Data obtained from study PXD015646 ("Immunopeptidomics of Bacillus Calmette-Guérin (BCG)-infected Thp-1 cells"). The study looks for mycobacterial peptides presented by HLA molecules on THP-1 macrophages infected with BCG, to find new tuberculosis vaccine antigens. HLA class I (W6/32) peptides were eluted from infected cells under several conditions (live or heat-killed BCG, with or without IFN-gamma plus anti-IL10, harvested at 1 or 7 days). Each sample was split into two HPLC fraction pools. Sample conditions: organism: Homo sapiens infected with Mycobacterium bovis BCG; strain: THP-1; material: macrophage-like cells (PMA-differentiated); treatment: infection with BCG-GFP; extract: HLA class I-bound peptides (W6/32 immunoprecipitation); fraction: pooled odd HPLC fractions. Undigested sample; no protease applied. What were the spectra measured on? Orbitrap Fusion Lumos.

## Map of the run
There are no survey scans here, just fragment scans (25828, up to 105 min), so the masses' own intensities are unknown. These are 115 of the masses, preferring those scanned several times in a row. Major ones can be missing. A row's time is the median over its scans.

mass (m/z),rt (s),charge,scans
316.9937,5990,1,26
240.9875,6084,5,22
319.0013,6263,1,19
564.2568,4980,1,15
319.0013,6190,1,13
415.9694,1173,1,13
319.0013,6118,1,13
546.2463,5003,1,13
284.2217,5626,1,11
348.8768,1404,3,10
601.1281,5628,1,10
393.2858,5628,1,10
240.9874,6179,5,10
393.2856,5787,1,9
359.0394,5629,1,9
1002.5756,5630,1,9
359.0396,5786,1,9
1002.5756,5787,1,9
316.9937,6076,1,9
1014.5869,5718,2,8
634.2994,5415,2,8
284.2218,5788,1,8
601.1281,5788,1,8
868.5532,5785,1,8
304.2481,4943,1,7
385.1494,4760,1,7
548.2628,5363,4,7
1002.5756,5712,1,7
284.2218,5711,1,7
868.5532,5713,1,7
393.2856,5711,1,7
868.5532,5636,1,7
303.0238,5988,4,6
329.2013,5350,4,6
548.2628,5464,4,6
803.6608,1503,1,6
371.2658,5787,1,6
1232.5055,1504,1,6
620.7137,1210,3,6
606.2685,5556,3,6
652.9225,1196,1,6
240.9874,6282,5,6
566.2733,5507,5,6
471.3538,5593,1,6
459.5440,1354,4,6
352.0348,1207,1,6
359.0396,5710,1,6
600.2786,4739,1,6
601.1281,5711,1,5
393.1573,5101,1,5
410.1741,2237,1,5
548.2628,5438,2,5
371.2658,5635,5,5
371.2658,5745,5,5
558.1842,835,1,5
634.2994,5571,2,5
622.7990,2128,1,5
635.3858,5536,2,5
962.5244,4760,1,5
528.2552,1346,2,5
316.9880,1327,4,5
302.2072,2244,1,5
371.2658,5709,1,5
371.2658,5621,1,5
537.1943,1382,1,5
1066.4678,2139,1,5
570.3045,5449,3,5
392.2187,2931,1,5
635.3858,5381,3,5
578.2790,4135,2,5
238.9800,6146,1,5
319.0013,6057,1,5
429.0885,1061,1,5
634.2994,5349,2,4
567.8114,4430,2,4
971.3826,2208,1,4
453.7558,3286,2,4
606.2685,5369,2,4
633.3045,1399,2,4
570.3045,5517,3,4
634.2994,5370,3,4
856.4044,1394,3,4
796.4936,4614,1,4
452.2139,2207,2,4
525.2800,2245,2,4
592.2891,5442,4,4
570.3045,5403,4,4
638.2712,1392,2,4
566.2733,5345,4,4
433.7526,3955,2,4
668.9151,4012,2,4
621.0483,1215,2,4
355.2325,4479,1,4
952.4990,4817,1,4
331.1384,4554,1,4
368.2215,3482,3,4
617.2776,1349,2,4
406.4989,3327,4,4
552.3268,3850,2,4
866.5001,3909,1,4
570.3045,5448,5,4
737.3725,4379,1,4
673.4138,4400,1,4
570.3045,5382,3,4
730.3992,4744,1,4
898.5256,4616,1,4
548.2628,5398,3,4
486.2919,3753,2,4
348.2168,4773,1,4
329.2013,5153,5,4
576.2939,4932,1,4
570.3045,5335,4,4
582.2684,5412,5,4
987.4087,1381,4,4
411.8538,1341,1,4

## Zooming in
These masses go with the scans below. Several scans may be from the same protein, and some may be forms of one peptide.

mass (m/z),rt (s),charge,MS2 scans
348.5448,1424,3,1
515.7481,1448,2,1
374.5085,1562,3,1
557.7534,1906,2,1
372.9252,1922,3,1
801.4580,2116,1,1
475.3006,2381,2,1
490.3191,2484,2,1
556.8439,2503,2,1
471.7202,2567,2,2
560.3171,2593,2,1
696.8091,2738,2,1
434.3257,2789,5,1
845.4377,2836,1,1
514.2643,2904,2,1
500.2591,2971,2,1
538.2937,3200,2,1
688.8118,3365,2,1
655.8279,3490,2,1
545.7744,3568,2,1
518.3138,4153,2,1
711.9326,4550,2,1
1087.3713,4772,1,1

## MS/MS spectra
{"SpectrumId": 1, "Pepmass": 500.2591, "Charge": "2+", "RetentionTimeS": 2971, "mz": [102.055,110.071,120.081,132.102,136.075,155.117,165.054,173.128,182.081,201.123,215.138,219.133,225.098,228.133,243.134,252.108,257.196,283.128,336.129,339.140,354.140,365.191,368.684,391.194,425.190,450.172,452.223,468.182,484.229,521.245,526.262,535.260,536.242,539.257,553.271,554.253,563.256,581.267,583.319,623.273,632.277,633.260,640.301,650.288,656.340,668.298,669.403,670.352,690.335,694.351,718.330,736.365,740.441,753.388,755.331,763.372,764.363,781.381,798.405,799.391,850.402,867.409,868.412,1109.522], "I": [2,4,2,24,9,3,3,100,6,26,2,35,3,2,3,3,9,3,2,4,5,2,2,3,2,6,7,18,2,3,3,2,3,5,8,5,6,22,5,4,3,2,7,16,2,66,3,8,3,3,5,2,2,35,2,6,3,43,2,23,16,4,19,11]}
Suggested sequence: SLESHNISL
Confidence: 99%
Also possible: -
Protein: Embigin (EMB, Q6PCB8, Homo sapiens)
Explained peaks:
102.055: Imm-E
110.071: Imm-H
132.102: y1
173.128: a2
201.123: b2
215.138: LE-CO internal
219.133: y2
225.098: SH internal
228.133: NI internal
243.134: LE internal
252.108: HN internal
336.129: ESH-H2O internal
339.140: SHN internal
354.140: ESH internal
365.191: HNI internal
391.194: b7 2+
452.223: SHNI internal
468.182: ESHN internal
526.262: a5
536.242: b5-H2O
554.253: b5
583.319: y5
640.301: a6
650.288: b6-H2O
668.298: b6
670.352: y6
753.388: a7
763.372: b7-H2O
781.381: b7
799.391: y7
850.402: b8-H2O
868.412: b8

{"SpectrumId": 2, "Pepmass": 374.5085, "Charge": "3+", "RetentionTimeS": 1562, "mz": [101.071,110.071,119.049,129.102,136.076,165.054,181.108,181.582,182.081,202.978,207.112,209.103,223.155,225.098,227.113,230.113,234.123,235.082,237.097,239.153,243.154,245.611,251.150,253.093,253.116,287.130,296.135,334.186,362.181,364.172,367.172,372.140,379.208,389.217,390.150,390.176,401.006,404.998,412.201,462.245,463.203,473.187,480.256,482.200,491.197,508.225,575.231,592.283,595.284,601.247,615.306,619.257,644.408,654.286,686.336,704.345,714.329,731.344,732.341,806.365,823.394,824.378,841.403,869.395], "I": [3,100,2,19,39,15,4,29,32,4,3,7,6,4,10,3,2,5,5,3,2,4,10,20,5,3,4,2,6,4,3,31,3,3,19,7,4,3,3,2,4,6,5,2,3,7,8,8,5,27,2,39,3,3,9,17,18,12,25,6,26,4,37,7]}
Suggested sequence: HDHTQLHAY
Confidence: 99%
Also possible: -
Protein: Zinc transporter ZIP9 (SLC39A9, Q9NUM3, Homo sapiens)
Explained peaks:
101.071: Imm-Q
110.071: Imm-H
136.076: Imm-Y
181.108: HA-CO internal
182.081: y1
209.103: HA internal
223.155: LH-CO internal
225.098: a2
230.113: TQ internal
235.082: b2-H2O
237.097: b4-H2O 2+
251.150: LH internal
253.093: b2
253.116: y2
367.172: HTQ internal
372.140: b3-H2O
379.208: QLH internal
390.150: b3
390.176: y3
463.203: a4
473.187: b4-H2O
480.256: HTQL internal
482.200: DHTQ internal
491.197: b4
601.247: b5-H2O
619.257: b5
704.345: a6
714.329: b6-H2O
732.341: b6
841.403: a7
869.395: b7

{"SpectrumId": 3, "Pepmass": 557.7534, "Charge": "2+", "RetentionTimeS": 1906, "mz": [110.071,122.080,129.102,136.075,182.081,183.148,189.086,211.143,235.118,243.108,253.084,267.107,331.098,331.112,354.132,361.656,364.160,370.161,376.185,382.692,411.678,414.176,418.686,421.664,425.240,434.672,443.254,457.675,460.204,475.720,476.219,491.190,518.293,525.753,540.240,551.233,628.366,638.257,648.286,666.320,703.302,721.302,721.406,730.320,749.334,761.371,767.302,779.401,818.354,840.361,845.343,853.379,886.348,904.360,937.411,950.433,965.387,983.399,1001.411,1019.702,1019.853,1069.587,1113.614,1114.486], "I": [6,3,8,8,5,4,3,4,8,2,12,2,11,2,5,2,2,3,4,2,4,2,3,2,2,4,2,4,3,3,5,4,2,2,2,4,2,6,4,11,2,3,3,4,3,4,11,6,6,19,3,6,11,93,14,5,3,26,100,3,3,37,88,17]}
Suggested sequence: IPHEFHTSM[+15.9949]
Confidence: 99%
Also possible: -
Protein: Synemin (SYNM, O15061, Homo sapiens)
Explained peaks:
110.071: Imm-H
183.148: a2
189.086: y2-CH4SO
211.143: b2
235.118: PH internal
253.084: y2
267.107: HE internal
354.132: y3
364.160: PHE internal
414.176: HEF internal
491.190: y4
525.753: precursor-CH4SO 2+
551.233: HEFH internal
638.257: y5
648.286: PHEFH internal
703.302: y6-CH4SO
749.334: PHEFHT internal
761.371: b6
767.302: y6
840.361: y7-CH4SO
886.348: y7-H2O
904.360: y7
937.411: y8-CH4SO
983.399: y8-H2O
1001.411: y8

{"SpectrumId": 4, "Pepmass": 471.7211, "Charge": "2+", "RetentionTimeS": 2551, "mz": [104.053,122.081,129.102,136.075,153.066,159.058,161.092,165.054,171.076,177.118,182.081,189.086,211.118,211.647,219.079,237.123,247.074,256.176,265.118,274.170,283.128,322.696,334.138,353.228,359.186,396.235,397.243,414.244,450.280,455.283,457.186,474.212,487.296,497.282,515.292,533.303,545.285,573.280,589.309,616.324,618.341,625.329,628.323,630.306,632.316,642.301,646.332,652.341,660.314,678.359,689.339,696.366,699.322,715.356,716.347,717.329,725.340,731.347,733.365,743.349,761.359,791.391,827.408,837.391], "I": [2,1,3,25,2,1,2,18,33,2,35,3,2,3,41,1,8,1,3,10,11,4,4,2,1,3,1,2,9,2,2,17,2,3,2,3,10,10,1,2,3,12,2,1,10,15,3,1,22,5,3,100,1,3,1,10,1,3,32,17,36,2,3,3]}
Suggested sequence: DMARVSTY
Confidence: 99%
Also possible: -
Protein: Equilibrative nucleobase transporter 1 (SLC43A3, Q8NBI5, Homo sapiens)
Explained peaks:
104.053: Imm-M
136.075: Imm-Y
161.092: ST-CO internal
171.076: ST-H2O internal
182.081: y1
189.086: ST internal
219.079: a2
247.074: b2
256.176: RV internal
265.118: y2-H2O
283.128: y2
359.186: MAR internal
414.244: ARVS internal
457.186: b4-NH3
474.212: b4
545.285: a5
573.280: b5
625.329: y5
632.316: a6
642.301: b6-H2O
660.314: b6
678.359: y6-H2O
696.366: y6
733.365: a7
743.349: b7-H2O
761.359: b7
827.408: y7

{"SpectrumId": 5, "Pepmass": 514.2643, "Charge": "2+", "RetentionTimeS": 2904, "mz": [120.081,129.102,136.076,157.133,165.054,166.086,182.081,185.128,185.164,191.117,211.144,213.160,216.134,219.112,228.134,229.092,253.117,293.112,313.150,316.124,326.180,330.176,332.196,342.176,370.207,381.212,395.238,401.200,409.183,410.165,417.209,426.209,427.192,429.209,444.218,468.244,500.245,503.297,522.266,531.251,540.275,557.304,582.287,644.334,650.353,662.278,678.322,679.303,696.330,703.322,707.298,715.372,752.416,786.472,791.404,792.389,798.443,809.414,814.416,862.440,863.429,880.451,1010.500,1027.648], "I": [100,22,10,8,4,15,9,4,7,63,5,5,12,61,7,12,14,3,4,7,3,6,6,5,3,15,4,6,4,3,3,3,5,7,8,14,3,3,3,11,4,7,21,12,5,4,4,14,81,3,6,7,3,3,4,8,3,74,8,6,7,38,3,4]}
Suggested sequence: FAINNSKSF
Confidence: 99%
Also possible: -
Protein: GTPase NRas (NRAS, P01111, Homo sapiens)
Explained peaks:
120.081: Imm-F
157.133: AI-CO internal
166.086: y1
185.128: AI internal
191.117: a2
216.134: SK internal
219.112: b2
228.134: IN internal
229.092: NN internal
253.117: y2
316.124: NNS internal
330.176: NSK internal
332.196: b3
342.176: INN internal
381.212: y3
417.209: NSKS internal
429.209: b4-NH3
444.218: NNSK internal
468.244: y4
582.287: y5
678.322: y6-H2O
679.303: y6-NH3
696.330: y6
791.404: y7-H2O
792.389: y7-NH3
809.414: y7
862.440: b8
863.429: y8-NH3
880.451: y8

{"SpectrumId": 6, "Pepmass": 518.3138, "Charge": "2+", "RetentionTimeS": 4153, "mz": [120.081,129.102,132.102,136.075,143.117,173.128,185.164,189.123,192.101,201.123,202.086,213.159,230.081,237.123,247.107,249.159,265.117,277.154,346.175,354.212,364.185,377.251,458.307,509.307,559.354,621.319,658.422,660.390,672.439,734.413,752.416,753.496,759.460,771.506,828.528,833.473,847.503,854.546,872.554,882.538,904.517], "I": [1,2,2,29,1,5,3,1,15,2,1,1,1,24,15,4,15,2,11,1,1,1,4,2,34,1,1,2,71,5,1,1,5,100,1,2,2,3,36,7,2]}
Suggested sequence: YTVLTRIGL
Confidence: 99%
Also possible: -
Protein: RuvB-like 2 (RUVBL2, Q9Y230, Homo sapiens)
Explained peaks:
132.102: y1
136.075: Imm-Y
173.128: TV-CO internal
185.164: VL-CO internal
189.123: y2
201.123: TV internal
213.159: VL internal
237.123: a2
247.107: b2-H2O
265.117: b2
346.175: b3-H2O
364.185: b3
377.251: y7-H2O 2+
458.307: y4
509.307: precursor-H2O 2+
559.354: y5
672.439: y6
734.413: b6
753.496: y7-H2O
771.506: y7
847.503: b7
854.546: y8-H2O
872.554: y8
904.517: b8

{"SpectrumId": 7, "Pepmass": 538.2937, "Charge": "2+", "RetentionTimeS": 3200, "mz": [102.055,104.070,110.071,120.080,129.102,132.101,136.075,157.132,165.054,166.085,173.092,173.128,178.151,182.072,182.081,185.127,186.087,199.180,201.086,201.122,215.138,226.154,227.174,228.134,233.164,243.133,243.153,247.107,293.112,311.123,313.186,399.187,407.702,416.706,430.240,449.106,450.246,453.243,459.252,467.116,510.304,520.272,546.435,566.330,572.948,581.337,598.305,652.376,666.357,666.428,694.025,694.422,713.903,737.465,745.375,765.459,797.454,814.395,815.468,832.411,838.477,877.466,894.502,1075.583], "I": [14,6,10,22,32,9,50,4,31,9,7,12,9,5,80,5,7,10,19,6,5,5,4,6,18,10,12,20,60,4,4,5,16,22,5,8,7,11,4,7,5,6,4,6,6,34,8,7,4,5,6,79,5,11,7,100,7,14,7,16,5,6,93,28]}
Suggested sequence: KPNLGAIAEY
Confidence: 99%
Also possible: -
Protein: Structural maintenance of chromosomes protein 4 (SMC4, Q9NTJ3, Homo sapiens)
Explained peaks:
102.055: Imm-E
136.075: Imm-Y
157.132: AI-CO internal
173.092: AE-CO internal
182.081: y1
185.127: AI internal
201.086: AE internal
226.154: b2
228.134: NL internal
293.112: y2-H2O
311.123: y2
313.186: GAIA internal
453.243: PNLGA internal
510.304: b5
566.330: PNLGAI internal
581.337: b6
666.428: a7
694.422: b7
737.465: a8
765.459: b8
832.411: y8-H2O
877.466: b9-NH3
894.502: b9

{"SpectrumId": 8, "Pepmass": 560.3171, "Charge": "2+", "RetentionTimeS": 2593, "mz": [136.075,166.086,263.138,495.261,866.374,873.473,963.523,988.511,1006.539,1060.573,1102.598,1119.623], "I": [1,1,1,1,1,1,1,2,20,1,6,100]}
Suggested sequence: none found

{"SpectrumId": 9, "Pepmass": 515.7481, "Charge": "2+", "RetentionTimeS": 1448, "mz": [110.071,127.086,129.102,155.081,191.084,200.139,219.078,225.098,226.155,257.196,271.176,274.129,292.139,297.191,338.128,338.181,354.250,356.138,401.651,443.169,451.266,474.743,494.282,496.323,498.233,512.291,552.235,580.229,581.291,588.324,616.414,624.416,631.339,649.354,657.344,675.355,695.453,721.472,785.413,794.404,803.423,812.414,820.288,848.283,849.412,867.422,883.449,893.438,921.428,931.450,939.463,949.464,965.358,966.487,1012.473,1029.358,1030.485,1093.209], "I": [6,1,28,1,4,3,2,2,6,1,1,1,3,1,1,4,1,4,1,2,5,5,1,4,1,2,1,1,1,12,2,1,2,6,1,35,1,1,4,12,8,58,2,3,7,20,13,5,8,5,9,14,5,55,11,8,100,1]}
Suggested sequence: M[+15.9949]AHSHLRY
Confidence: 99%
Also possible: -
Protein: Nonsense-mediated mRNA decay factor SMG9 (SMG9, Q9H0W8, Homo sapiens)
Explained peaks:
110.071: Imm-H
155.081: b2-CH4SO
191.084: a2
219.078: b2
292.139: b3-CH4SO
338.128: b3-H2O
338.181: y2
356.138: b3
443.169: b4
451.266: y3
494.282: SHLR internal
552.235: a5
580.229: b5
588.324: y4
657.344: y5-H2O
675.355: y5
785.413: b7-CH4SO
794.404: y6-H2O
812.414: y6
849.412: b7
883.449: y7
1030.485: precursor

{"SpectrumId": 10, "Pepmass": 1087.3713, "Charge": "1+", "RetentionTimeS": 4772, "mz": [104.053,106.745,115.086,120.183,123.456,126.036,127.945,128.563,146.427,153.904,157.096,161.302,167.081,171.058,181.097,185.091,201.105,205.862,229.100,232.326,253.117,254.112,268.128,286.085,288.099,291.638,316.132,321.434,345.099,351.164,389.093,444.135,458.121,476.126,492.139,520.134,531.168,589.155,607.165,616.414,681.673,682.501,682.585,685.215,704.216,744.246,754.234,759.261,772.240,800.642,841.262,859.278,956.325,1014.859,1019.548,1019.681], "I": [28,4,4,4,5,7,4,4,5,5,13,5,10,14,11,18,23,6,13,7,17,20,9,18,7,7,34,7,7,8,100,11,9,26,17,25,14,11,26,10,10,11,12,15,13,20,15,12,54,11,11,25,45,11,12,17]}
Suggested sequence: MPDDM[+15.9949]NFSD
Confidence: 90%
Also possible: -
Protein: Glypican-5 (GPC5, P78333, Homo sapiens)
Explained peaks:
104.053: Imm-M
201.105: a2
229.100: b2
316.132: a3
492.139: DDM[+15.9949]N internal
744.246: y6
841.262: y7-H2O
859.278: y7
956.325: y8

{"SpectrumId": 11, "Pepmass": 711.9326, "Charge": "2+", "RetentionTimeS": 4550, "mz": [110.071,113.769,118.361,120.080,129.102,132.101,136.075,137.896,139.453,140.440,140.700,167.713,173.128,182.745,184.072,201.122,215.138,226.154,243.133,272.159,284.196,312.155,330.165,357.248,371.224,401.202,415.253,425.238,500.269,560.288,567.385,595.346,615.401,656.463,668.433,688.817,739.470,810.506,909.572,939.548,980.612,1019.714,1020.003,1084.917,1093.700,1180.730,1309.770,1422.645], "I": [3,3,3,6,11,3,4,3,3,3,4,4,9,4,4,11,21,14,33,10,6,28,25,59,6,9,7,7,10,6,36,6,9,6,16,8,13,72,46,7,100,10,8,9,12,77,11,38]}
Suggested sequence: IESIAVAATPIPKL
Confidence: 99%
Also possible: -
Protein: Dipeptidyl peptidase 1 (CTSC, P53634, Homo sapiens)
Explained peaks:
132.101: y1
173.128: SI-CO internal
201.122: SI internal
215.138: a2
226.154: PK internal
243.133: b2
272.159: SIA internal
284.196: IAV internal
312.155: b3-H2O
330.165: b3
357.248: y3
401.202: ESIA internal
425.238: b4-H2O
567.385: y5
595.346: b6-H2O
668.433: y6
739.470: y7
810.506: y8
909.572: y9
980.612: y10
1093.700: y11
1180.730: y12
1309.770: y13

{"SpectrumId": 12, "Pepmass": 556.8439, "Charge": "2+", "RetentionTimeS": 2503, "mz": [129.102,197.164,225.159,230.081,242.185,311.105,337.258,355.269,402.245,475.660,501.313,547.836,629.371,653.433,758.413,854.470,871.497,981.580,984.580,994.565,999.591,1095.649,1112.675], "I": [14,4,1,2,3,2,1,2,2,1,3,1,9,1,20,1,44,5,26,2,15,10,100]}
Suggested sequence: KLLEQVNRI
Confidence: 99%
Also possible: -
Protein: Glypican-5 (GPC5, P78333, Homo sapiens)
Explained peaks:
225.159: b2-NH3
242.185: b2
337.258: b3-H2O
355.269: b3
402.245: y3
501.313: y4
547.836: precursor-H2O 2+
629.371: y5
758.413: y6
854.470: y7-NH3
871.497: y7
981.580: b8
984.580: y8
1112.675: precursor

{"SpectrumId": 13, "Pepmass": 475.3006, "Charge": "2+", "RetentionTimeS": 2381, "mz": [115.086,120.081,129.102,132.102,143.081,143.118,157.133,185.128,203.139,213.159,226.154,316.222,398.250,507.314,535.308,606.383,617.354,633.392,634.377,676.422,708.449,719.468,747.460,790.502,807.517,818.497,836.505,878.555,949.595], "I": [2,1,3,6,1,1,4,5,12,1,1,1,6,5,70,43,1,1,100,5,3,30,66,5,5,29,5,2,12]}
Suggested sequence: AAVRHVLAL
Confidence: 99%
Also possible: -
Protein: Protein HGH1 homolog (HGH1, Q9BTY7, Homo sapiens)
Explained peaks:
115.086: a2
132.102: y1
143.081: b2
185.128: y2-H2O
203.139: y2
213.159: VL internal
316.222: y3
398.250: b4
507.314: a5
535.308: b5
606.383: a6
617.354: b6-NH3
634.377: b6
708.449: y6
719.468: a7
747.460: b7
790.502: a8
807.517: y7
818.497: b8
878.555: y8
949.595: precursor

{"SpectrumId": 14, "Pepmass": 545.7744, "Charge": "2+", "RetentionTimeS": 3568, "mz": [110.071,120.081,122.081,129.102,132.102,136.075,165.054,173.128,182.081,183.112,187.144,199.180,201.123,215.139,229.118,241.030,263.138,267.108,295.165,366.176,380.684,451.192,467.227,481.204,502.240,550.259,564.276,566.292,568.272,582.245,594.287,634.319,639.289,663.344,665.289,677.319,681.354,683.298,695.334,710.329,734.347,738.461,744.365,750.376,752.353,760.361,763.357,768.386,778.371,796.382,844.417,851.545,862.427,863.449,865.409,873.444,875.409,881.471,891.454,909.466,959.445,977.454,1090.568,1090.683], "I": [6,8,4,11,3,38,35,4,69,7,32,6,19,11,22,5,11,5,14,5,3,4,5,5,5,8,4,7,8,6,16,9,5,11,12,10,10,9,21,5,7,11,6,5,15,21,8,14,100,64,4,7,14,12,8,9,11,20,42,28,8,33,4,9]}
Suggested sequence: LDVEHTTLY
Confidence: 99%
Also possible: -
Protein: KAT8 regulatory NSL complex subunit 1 (KANSL1, Q7Z3B3, Homo sapiens)
Explained peaks:
110.071: Imm-H
136.075: Imm-Y
182.081: y1
187.144: TL-CO internal
201.123: a2
215.139: TL internal
229.118: b2
267.108: EH internal
295.165: y2
366.176: VEH internal
467.227: VEHT internal
481.204: DVEH internal
566.292: a5
594.287: b5
634.319: y5
677.319: b6-H2O
695.334: b6
763.357: y6
768.386: a7
778.371: b7-H2O
796.382: b7
844.417: y7-H2O
862.427: y7
881.471: a8
891.454: b8-H2O
909.466: b8
959.445: y8-H2O
977.454: y8

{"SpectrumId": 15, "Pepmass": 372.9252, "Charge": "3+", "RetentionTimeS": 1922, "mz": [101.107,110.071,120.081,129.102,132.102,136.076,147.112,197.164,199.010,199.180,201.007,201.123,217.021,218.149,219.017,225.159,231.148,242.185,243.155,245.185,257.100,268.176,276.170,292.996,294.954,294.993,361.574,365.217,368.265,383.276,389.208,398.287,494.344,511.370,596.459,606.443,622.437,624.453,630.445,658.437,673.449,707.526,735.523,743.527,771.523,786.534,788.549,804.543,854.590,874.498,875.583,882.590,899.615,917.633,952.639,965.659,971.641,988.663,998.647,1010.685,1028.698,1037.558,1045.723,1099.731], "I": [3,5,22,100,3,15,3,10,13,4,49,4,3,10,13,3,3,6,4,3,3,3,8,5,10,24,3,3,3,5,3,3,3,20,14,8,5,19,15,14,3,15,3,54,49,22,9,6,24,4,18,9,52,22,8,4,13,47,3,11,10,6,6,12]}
Suggested sequence: KLLRKIFKA
Confidence: 99%
Also possible: -
Protein: Protein arginine N-methyltransferase 7 (PRMT7, Q9NVM4, Homo sapiens)
Explained peaks:
101.107: a1
120.081: Imm-F
201.123: y2-NH3
218.149: y2
225.159: b2-NH3
242.185: b2
365.217: y3
368.265: b6-NH3 2+
383.276: LLR internal
398.287: LRK internal
494.344: b4-NH3
511.370: b4
622.437: b5-NH3
735.523: b6-NH3
875.583: y7
882.590: b7-NH3
899.615: b7
971.641: y8-NH3
988.663: y8
1010.685: b8-NH3

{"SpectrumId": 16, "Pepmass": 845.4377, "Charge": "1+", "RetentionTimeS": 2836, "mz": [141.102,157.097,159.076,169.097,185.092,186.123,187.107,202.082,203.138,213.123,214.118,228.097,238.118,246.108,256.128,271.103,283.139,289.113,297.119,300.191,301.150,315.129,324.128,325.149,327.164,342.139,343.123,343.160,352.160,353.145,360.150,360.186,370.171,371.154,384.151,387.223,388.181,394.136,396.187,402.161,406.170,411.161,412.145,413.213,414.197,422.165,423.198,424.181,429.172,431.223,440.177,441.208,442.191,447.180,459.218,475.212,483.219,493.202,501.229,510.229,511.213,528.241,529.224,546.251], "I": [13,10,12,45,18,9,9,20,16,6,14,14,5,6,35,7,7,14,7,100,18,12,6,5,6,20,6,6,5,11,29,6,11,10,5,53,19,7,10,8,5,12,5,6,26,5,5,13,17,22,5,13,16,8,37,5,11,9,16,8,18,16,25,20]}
Suggested sequence: ASSNVSPAL
Confidence: 99%
Also possible: -
Protein: Nuclear factor of activated T-cells, cytoplasmic 1 (NFATC1, O95644, Homo sapiens)
Explained peaks:
159.076: b2
203.138: y2
238.118: SPA-H2O internal
246.108: b3
256.128: SPA internal
271.103: SSN-H2O internal
283.139: SNV-H2O internal
289.113: SSN internal
300.191: y3
301.150: SNV internal
342.139: b4-H2O
343.123: b4-NH3
360.150: b4
387.223: y4
388.181: SSNV internal
431.223: a5
441.208: b5-H2O
442.191: b5-NH3
459.218: b5
528.241: b6-H2O
529.224: b6-NH3
546.251: b6

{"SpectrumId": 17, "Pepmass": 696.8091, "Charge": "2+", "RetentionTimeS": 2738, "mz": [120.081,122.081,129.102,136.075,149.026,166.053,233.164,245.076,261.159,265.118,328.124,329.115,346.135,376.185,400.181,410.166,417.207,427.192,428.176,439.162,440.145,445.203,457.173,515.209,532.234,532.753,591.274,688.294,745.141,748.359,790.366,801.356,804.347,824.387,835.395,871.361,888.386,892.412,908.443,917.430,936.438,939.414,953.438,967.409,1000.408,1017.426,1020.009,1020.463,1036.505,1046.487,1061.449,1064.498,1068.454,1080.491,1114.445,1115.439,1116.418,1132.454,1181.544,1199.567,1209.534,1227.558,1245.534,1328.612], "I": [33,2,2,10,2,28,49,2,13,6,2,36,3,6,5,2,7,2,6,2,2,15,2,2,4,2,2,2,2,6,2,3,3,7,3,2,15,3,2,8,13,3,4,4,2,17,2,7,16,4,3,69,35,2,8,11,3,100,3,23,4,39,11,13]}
Suggested sequence: FLDESRSTQYM[+15.9949]
Confidence: 99%
Also possible: -
Protein: RuvB-like 2 (RUVBL2, Q9Y230, Homo sapiens)
Explained peaks:
120.081: Imm-F
136.075: Imm-Y
166.053: y1
233.164: a2
245.076: DE internal
261.159: b2
265.118: y2-CH4SO
329.115: y2
376.185: b3
439.162: y3-H2O
440.145: y3-NH3
457.173: y3
532.753: b9 2+
688.294: precursor-NH3 2+
748.359: b6
801.356: y6
824.387: y7-CH4SO
835.395: b7
871.361: y7-NH3
888.386: y7
908.443: a8
936.438: b8
1000.408: y8-NH3
1017.426: y8
1036.505: a9
1046.487: b9-H2O
1064.498: b9
1068.454: y9-CH4SO
1114.445: y9-H2O
1132.454: y9
1181.544: y10-CH4SO
1199.567: a10
1227.558: b10
1245.534: y10

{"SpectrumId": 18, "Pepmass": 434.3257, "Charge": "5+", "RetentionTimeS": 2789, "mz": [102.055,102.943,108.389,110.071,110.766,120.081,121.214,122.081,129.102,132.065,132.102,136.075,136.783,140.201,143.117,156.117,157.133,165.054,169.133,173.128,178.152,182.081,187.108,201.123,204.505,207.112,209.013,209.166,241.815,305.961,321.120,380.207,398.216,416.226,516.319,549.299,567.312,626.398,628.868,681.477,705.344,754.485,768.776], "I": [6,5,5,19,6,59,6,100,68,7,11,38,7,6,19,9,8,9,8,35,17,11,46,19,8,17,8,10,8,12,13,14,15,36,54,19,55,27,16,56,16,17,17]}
Suggested sequence: no peptide assigned

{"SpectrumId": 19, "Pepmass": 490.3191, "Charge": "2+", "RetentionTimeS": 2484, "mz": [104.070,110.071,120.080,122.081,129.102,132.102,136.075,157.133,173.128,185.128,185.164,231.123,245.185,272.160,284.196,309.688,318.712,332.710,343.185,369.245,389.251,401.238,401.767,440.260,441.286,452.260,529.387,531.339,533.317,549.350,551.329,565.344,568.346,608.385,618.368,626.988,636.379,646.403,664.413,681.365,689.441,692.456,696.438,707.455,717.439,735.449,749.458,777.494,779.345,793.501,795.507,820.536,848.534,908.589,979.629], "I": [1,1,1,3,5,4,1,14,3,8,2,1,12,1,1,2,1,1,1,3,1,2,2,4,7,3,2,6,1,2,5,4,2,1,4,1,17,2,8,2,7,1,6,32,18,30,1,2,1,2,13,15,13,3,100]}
Suggested sequence: ALVKHSVLL
Confidence: 99%
Also possible: -
Protein: Wee1-like protein kinase (WEE1, P30291, Homo sapiens)
Explained peaks:
110.071: Imm-H
132.102: y1
157.133: a2
185.128: b2
245.185: y2
284.196: b3
309.688: b6-H2O 2+
389.251: y7-H2O 2+
452.260: VKHS internal
531.339: b5-H2O
549.350: b5
568.346: y5
608.385: a6
618.368: b6-H2O
636.379: b6
696.438: y6
707.455: a7
717.439: b7-H2O
735.449: b7
777.494: y7-H2O
795.507: y7
820.536: a8
848.534: b8
908.589: y8
979.629: precursor

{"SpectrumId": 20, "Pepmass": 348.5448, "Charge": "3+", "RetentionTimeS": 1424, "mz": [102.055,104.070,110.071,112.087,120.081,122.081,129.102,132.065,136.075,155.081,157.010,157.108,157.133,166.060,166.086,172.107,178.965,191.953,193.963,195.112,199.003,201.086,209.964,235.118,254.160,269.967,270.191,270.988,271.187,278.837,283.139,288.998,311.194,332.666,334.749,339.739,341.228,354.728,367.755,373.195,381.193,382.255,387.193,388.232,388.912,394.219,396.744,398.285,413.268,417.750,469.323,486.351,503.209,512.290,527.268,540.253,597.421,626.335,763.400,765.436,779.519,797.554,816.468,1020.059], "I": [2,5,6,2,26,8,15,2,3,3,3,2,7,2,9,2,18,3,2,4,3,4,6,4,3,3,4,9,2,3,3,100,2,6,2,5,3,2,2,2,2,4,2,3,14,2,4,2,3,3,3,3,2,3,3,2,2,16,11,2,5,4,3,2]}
Suggested sequence: RLKAKVEEA
Confidence: 90%
Also possible: -
Protein: Plectin (PLEC, Q15149, Homo sapiens)
Explained peaks:
102.055: Imm-E
112.087: Imm-R-NH3
201.086: y2-H2O
270.191: b2
339.739: b6-H2O 2+
398.285: b3
413.268: b7 2+
469.323: b4
597.421: b5

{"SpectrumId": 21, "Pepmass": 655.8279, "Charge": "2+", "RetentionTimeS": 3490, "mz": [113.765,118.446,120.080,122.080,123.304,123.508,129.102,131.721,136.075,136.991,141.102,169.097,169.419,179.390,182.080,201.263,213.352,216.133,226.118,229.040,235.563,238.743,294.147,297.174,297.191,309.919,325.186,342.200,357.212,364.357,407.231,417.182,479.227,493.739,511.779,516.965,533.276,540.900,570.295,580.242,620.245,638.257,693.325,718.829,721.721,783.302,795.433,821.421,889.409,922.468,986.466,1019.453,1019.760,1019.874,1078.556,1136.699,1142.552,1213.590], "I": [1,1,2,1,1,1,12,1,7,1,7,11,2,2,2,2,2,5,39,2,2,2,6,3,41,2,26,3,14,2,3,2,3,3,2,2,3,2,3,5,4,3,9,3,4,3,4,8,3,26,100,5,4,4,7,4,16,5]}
Suggested sequence: PAGVPMSTYLKM[+15.9949]
Confidence: 99%
Also possible: -
Protein: Ubiquinol-cytochrome c reductase complex assembly factor 6 (UQCC6, Q69YU5, Homo sapiens)
Explained peaks:
136.075: Imm-Y
141.102: a2
169.097: b2
226.118: b3
294.147: y2
297.191: a4
325.186: b4
407.231: y3
417.182: PMST internal
493.739: y8 2+
570.295: y4
580.242: PMSTY internal
693.325: PMSTYL internal
889.409: y7
922.468: y8-CH4SO
986.466: y8
1078.556: y10-CH4SO
1142.552: y10
1213.590: y11

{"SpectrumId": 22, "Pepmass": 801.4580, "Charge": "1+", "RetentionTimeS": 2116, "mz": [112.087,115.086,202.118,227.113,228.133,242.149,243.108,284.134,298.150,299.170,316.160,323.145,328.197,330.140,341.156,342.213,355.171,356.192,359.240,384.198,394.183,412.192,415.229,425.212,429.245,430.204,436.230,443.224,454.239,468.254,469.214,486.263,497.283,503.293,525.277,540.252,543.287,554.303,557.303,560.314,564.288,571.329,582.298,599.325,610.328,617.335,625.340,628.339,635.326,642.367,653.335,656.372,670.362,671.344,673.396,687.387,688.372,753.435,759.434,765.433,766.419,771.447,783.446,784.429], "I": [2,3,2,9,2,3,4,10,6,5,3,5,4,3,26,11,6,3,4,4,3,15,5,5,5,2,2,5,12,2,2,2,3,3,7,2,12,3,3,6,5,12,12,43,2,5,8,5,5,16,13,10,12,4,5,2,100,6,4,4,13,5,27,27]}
Suggested sequence: GALGGSRAL
Confidence: 98%
Also possible: -
Protein: Forkhead box protein O3 (FOXO3, O43524, Homo sapiens)
Explained peaks:
112.087: Imm-R-NH3
228.133: LGG internal
242.149: b3
299.170: b4
328.197: a5
356.192: b5
359.240: y3
415.229: a6
425.212: b6-H2O
429.245: y4-NH3
443.224: b6
486.263: y5-NH3
503.293: y5
543.287: y6-NH3
560.314: y6
571.329: a7
582.298: b7-NH3
599.325: b7
642.367: a8
653.335: b8-NH3
656.372: y7-NH3
670.362: b8
673.396: y7
783.446: precursor-H2O
784.429: precursor-NH3

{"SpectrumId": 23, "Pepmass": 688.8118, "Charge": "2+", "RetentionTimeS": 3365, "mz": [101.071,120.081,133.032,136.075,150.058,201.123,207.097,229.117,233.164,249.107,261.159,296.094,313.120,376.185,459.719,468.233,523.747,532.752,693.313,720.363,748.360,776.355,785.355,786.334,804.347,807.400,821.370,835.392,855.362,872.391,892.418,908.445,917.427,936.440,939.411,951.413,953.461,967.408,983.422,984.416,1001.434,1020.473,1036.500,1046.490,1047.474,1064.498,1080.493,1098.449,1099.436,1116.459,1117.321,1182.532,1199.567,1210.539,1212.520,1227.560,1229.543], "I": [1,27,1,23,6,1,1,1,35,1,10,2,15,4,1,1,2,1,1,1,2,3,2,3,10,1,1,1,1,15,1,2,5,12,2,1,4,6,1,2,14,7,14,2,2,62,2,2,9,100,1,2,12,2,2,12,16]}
Relative to scan 17, this peptide measures about 15.99 Da lighter. The peaks in common include scan 17's b2, b3, b6, b7, b8, b9, b9 2+ and b10. Moved by the same mass: scan 17's y1 to 150.058, y2 to 313.120, y6 to 785.355, y7 to 872.391, y8 to 1001.434.
Suggested sequence: FLDESRSTQYM
Confidence: 99%
Also possible: -
Protein: RuvB-like 2 (RUVBL2, Q9Y230, Homo sapiens)
Explained peaks:
101.071: Imm-Q
120.081: Imm-F
136.075: Imm-Y
150.058: y1
201.123: LD-CO internal
229.117: LD internal
233.164: a2
261.159: b2
313.120: y2
376.185: b3
459.719: b8-H2O 2+
523.747: b9-H2O 2+
532.752: b9 2+
720.363: a6
748.360: b6
785.355: y6
807.400: a7
835.392: b7
855.362: y7-NH3
872.391: y7
908.445: a8
936.440: b8
983.422: y8-H2O
1001.434: y8
1036.500: a9
1046.490: b9-H2O
1047.474: b9-NH3
1064.498: b9
1098.449: y9-H2O
1099.436: y9-NH3
1116.459: y9
1199.567: a10
1210.539: b10-NH3
1212.520: y10-NH3
1227.560: b10
1229.543: y10

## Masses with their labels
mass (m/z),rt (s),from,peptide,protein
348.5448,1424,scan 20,RLKAKVEEA,PLEC
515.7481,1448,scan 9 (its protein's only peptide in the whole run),M[+15.9949]AHSHLRY,SMG9 (rests on one peptide)
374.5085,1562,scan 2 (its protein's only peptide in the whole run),HDHTQLHAY,SLC39A9 (rests on one peptide)
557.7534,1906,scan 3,IPHEFHTSM[+15.9949],SYNM
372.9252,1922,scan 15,KLLRKIFKA,PRMT7
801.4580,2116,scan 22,GALGGSRAL,FOXO3
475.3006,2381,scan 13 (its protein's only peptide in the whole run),AAVRHVLAL,HGH1 (rests on one peptide)
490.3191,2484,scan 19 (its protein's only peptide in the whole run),ALVKHSVLL,WEE1 (rests on one peptide)
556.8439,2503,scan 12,KLLEQVNRI,GPC5
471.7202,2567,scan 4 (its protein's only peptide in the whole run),DMARVSTY,SLC43A3 (rests on one peptide)
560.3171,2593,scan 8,unknown,-
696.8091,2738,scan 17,FLDESRSTQYM[+15.9949],RUVBL2
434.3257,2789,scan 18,unknown,-
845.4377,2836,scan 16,ASSNVSPAL,NFATC1
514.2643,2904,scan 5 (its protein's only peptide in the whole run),FAINNSKSF,NRAS (rests on one peptide)
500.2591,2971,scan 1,SLESHNISL,EMB
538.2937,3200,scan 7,KPNLGAIAEY,SMC4
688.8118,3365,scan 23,FLDESRSTQYM,RUVBL2
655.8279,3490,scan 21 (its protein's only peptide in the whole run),PAGVPMSTYLKM[+15.9949],UQCC6 (rests on one peptide)
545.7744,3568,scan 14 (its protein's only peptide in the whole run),LDVEHTTLY,KANSL1 (rests on one peptide)
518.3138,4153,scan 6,YTVLTRIGL,RUVBL2
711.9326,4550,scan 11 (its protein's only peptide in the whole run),IESIAVAATPIPKL,CTSC (rests on one peptide)
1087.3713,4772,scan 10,MPDDM[+15.9949]NFSD,GPC5

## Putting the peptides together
- Scans 6, 17 and 23: 2 peptides of RuvB-like 2 (RUVBL2, Q9Y230, Homo sapiens). These scans cover residues 387-395 and 433-443 of its 463 residues.
- Scans 10 and 12: 2 peptides of Glypican-5 (GPC5, P78333, Homo sapiens). These scans cover residues 336-344 and 522-530 of its 572 residues.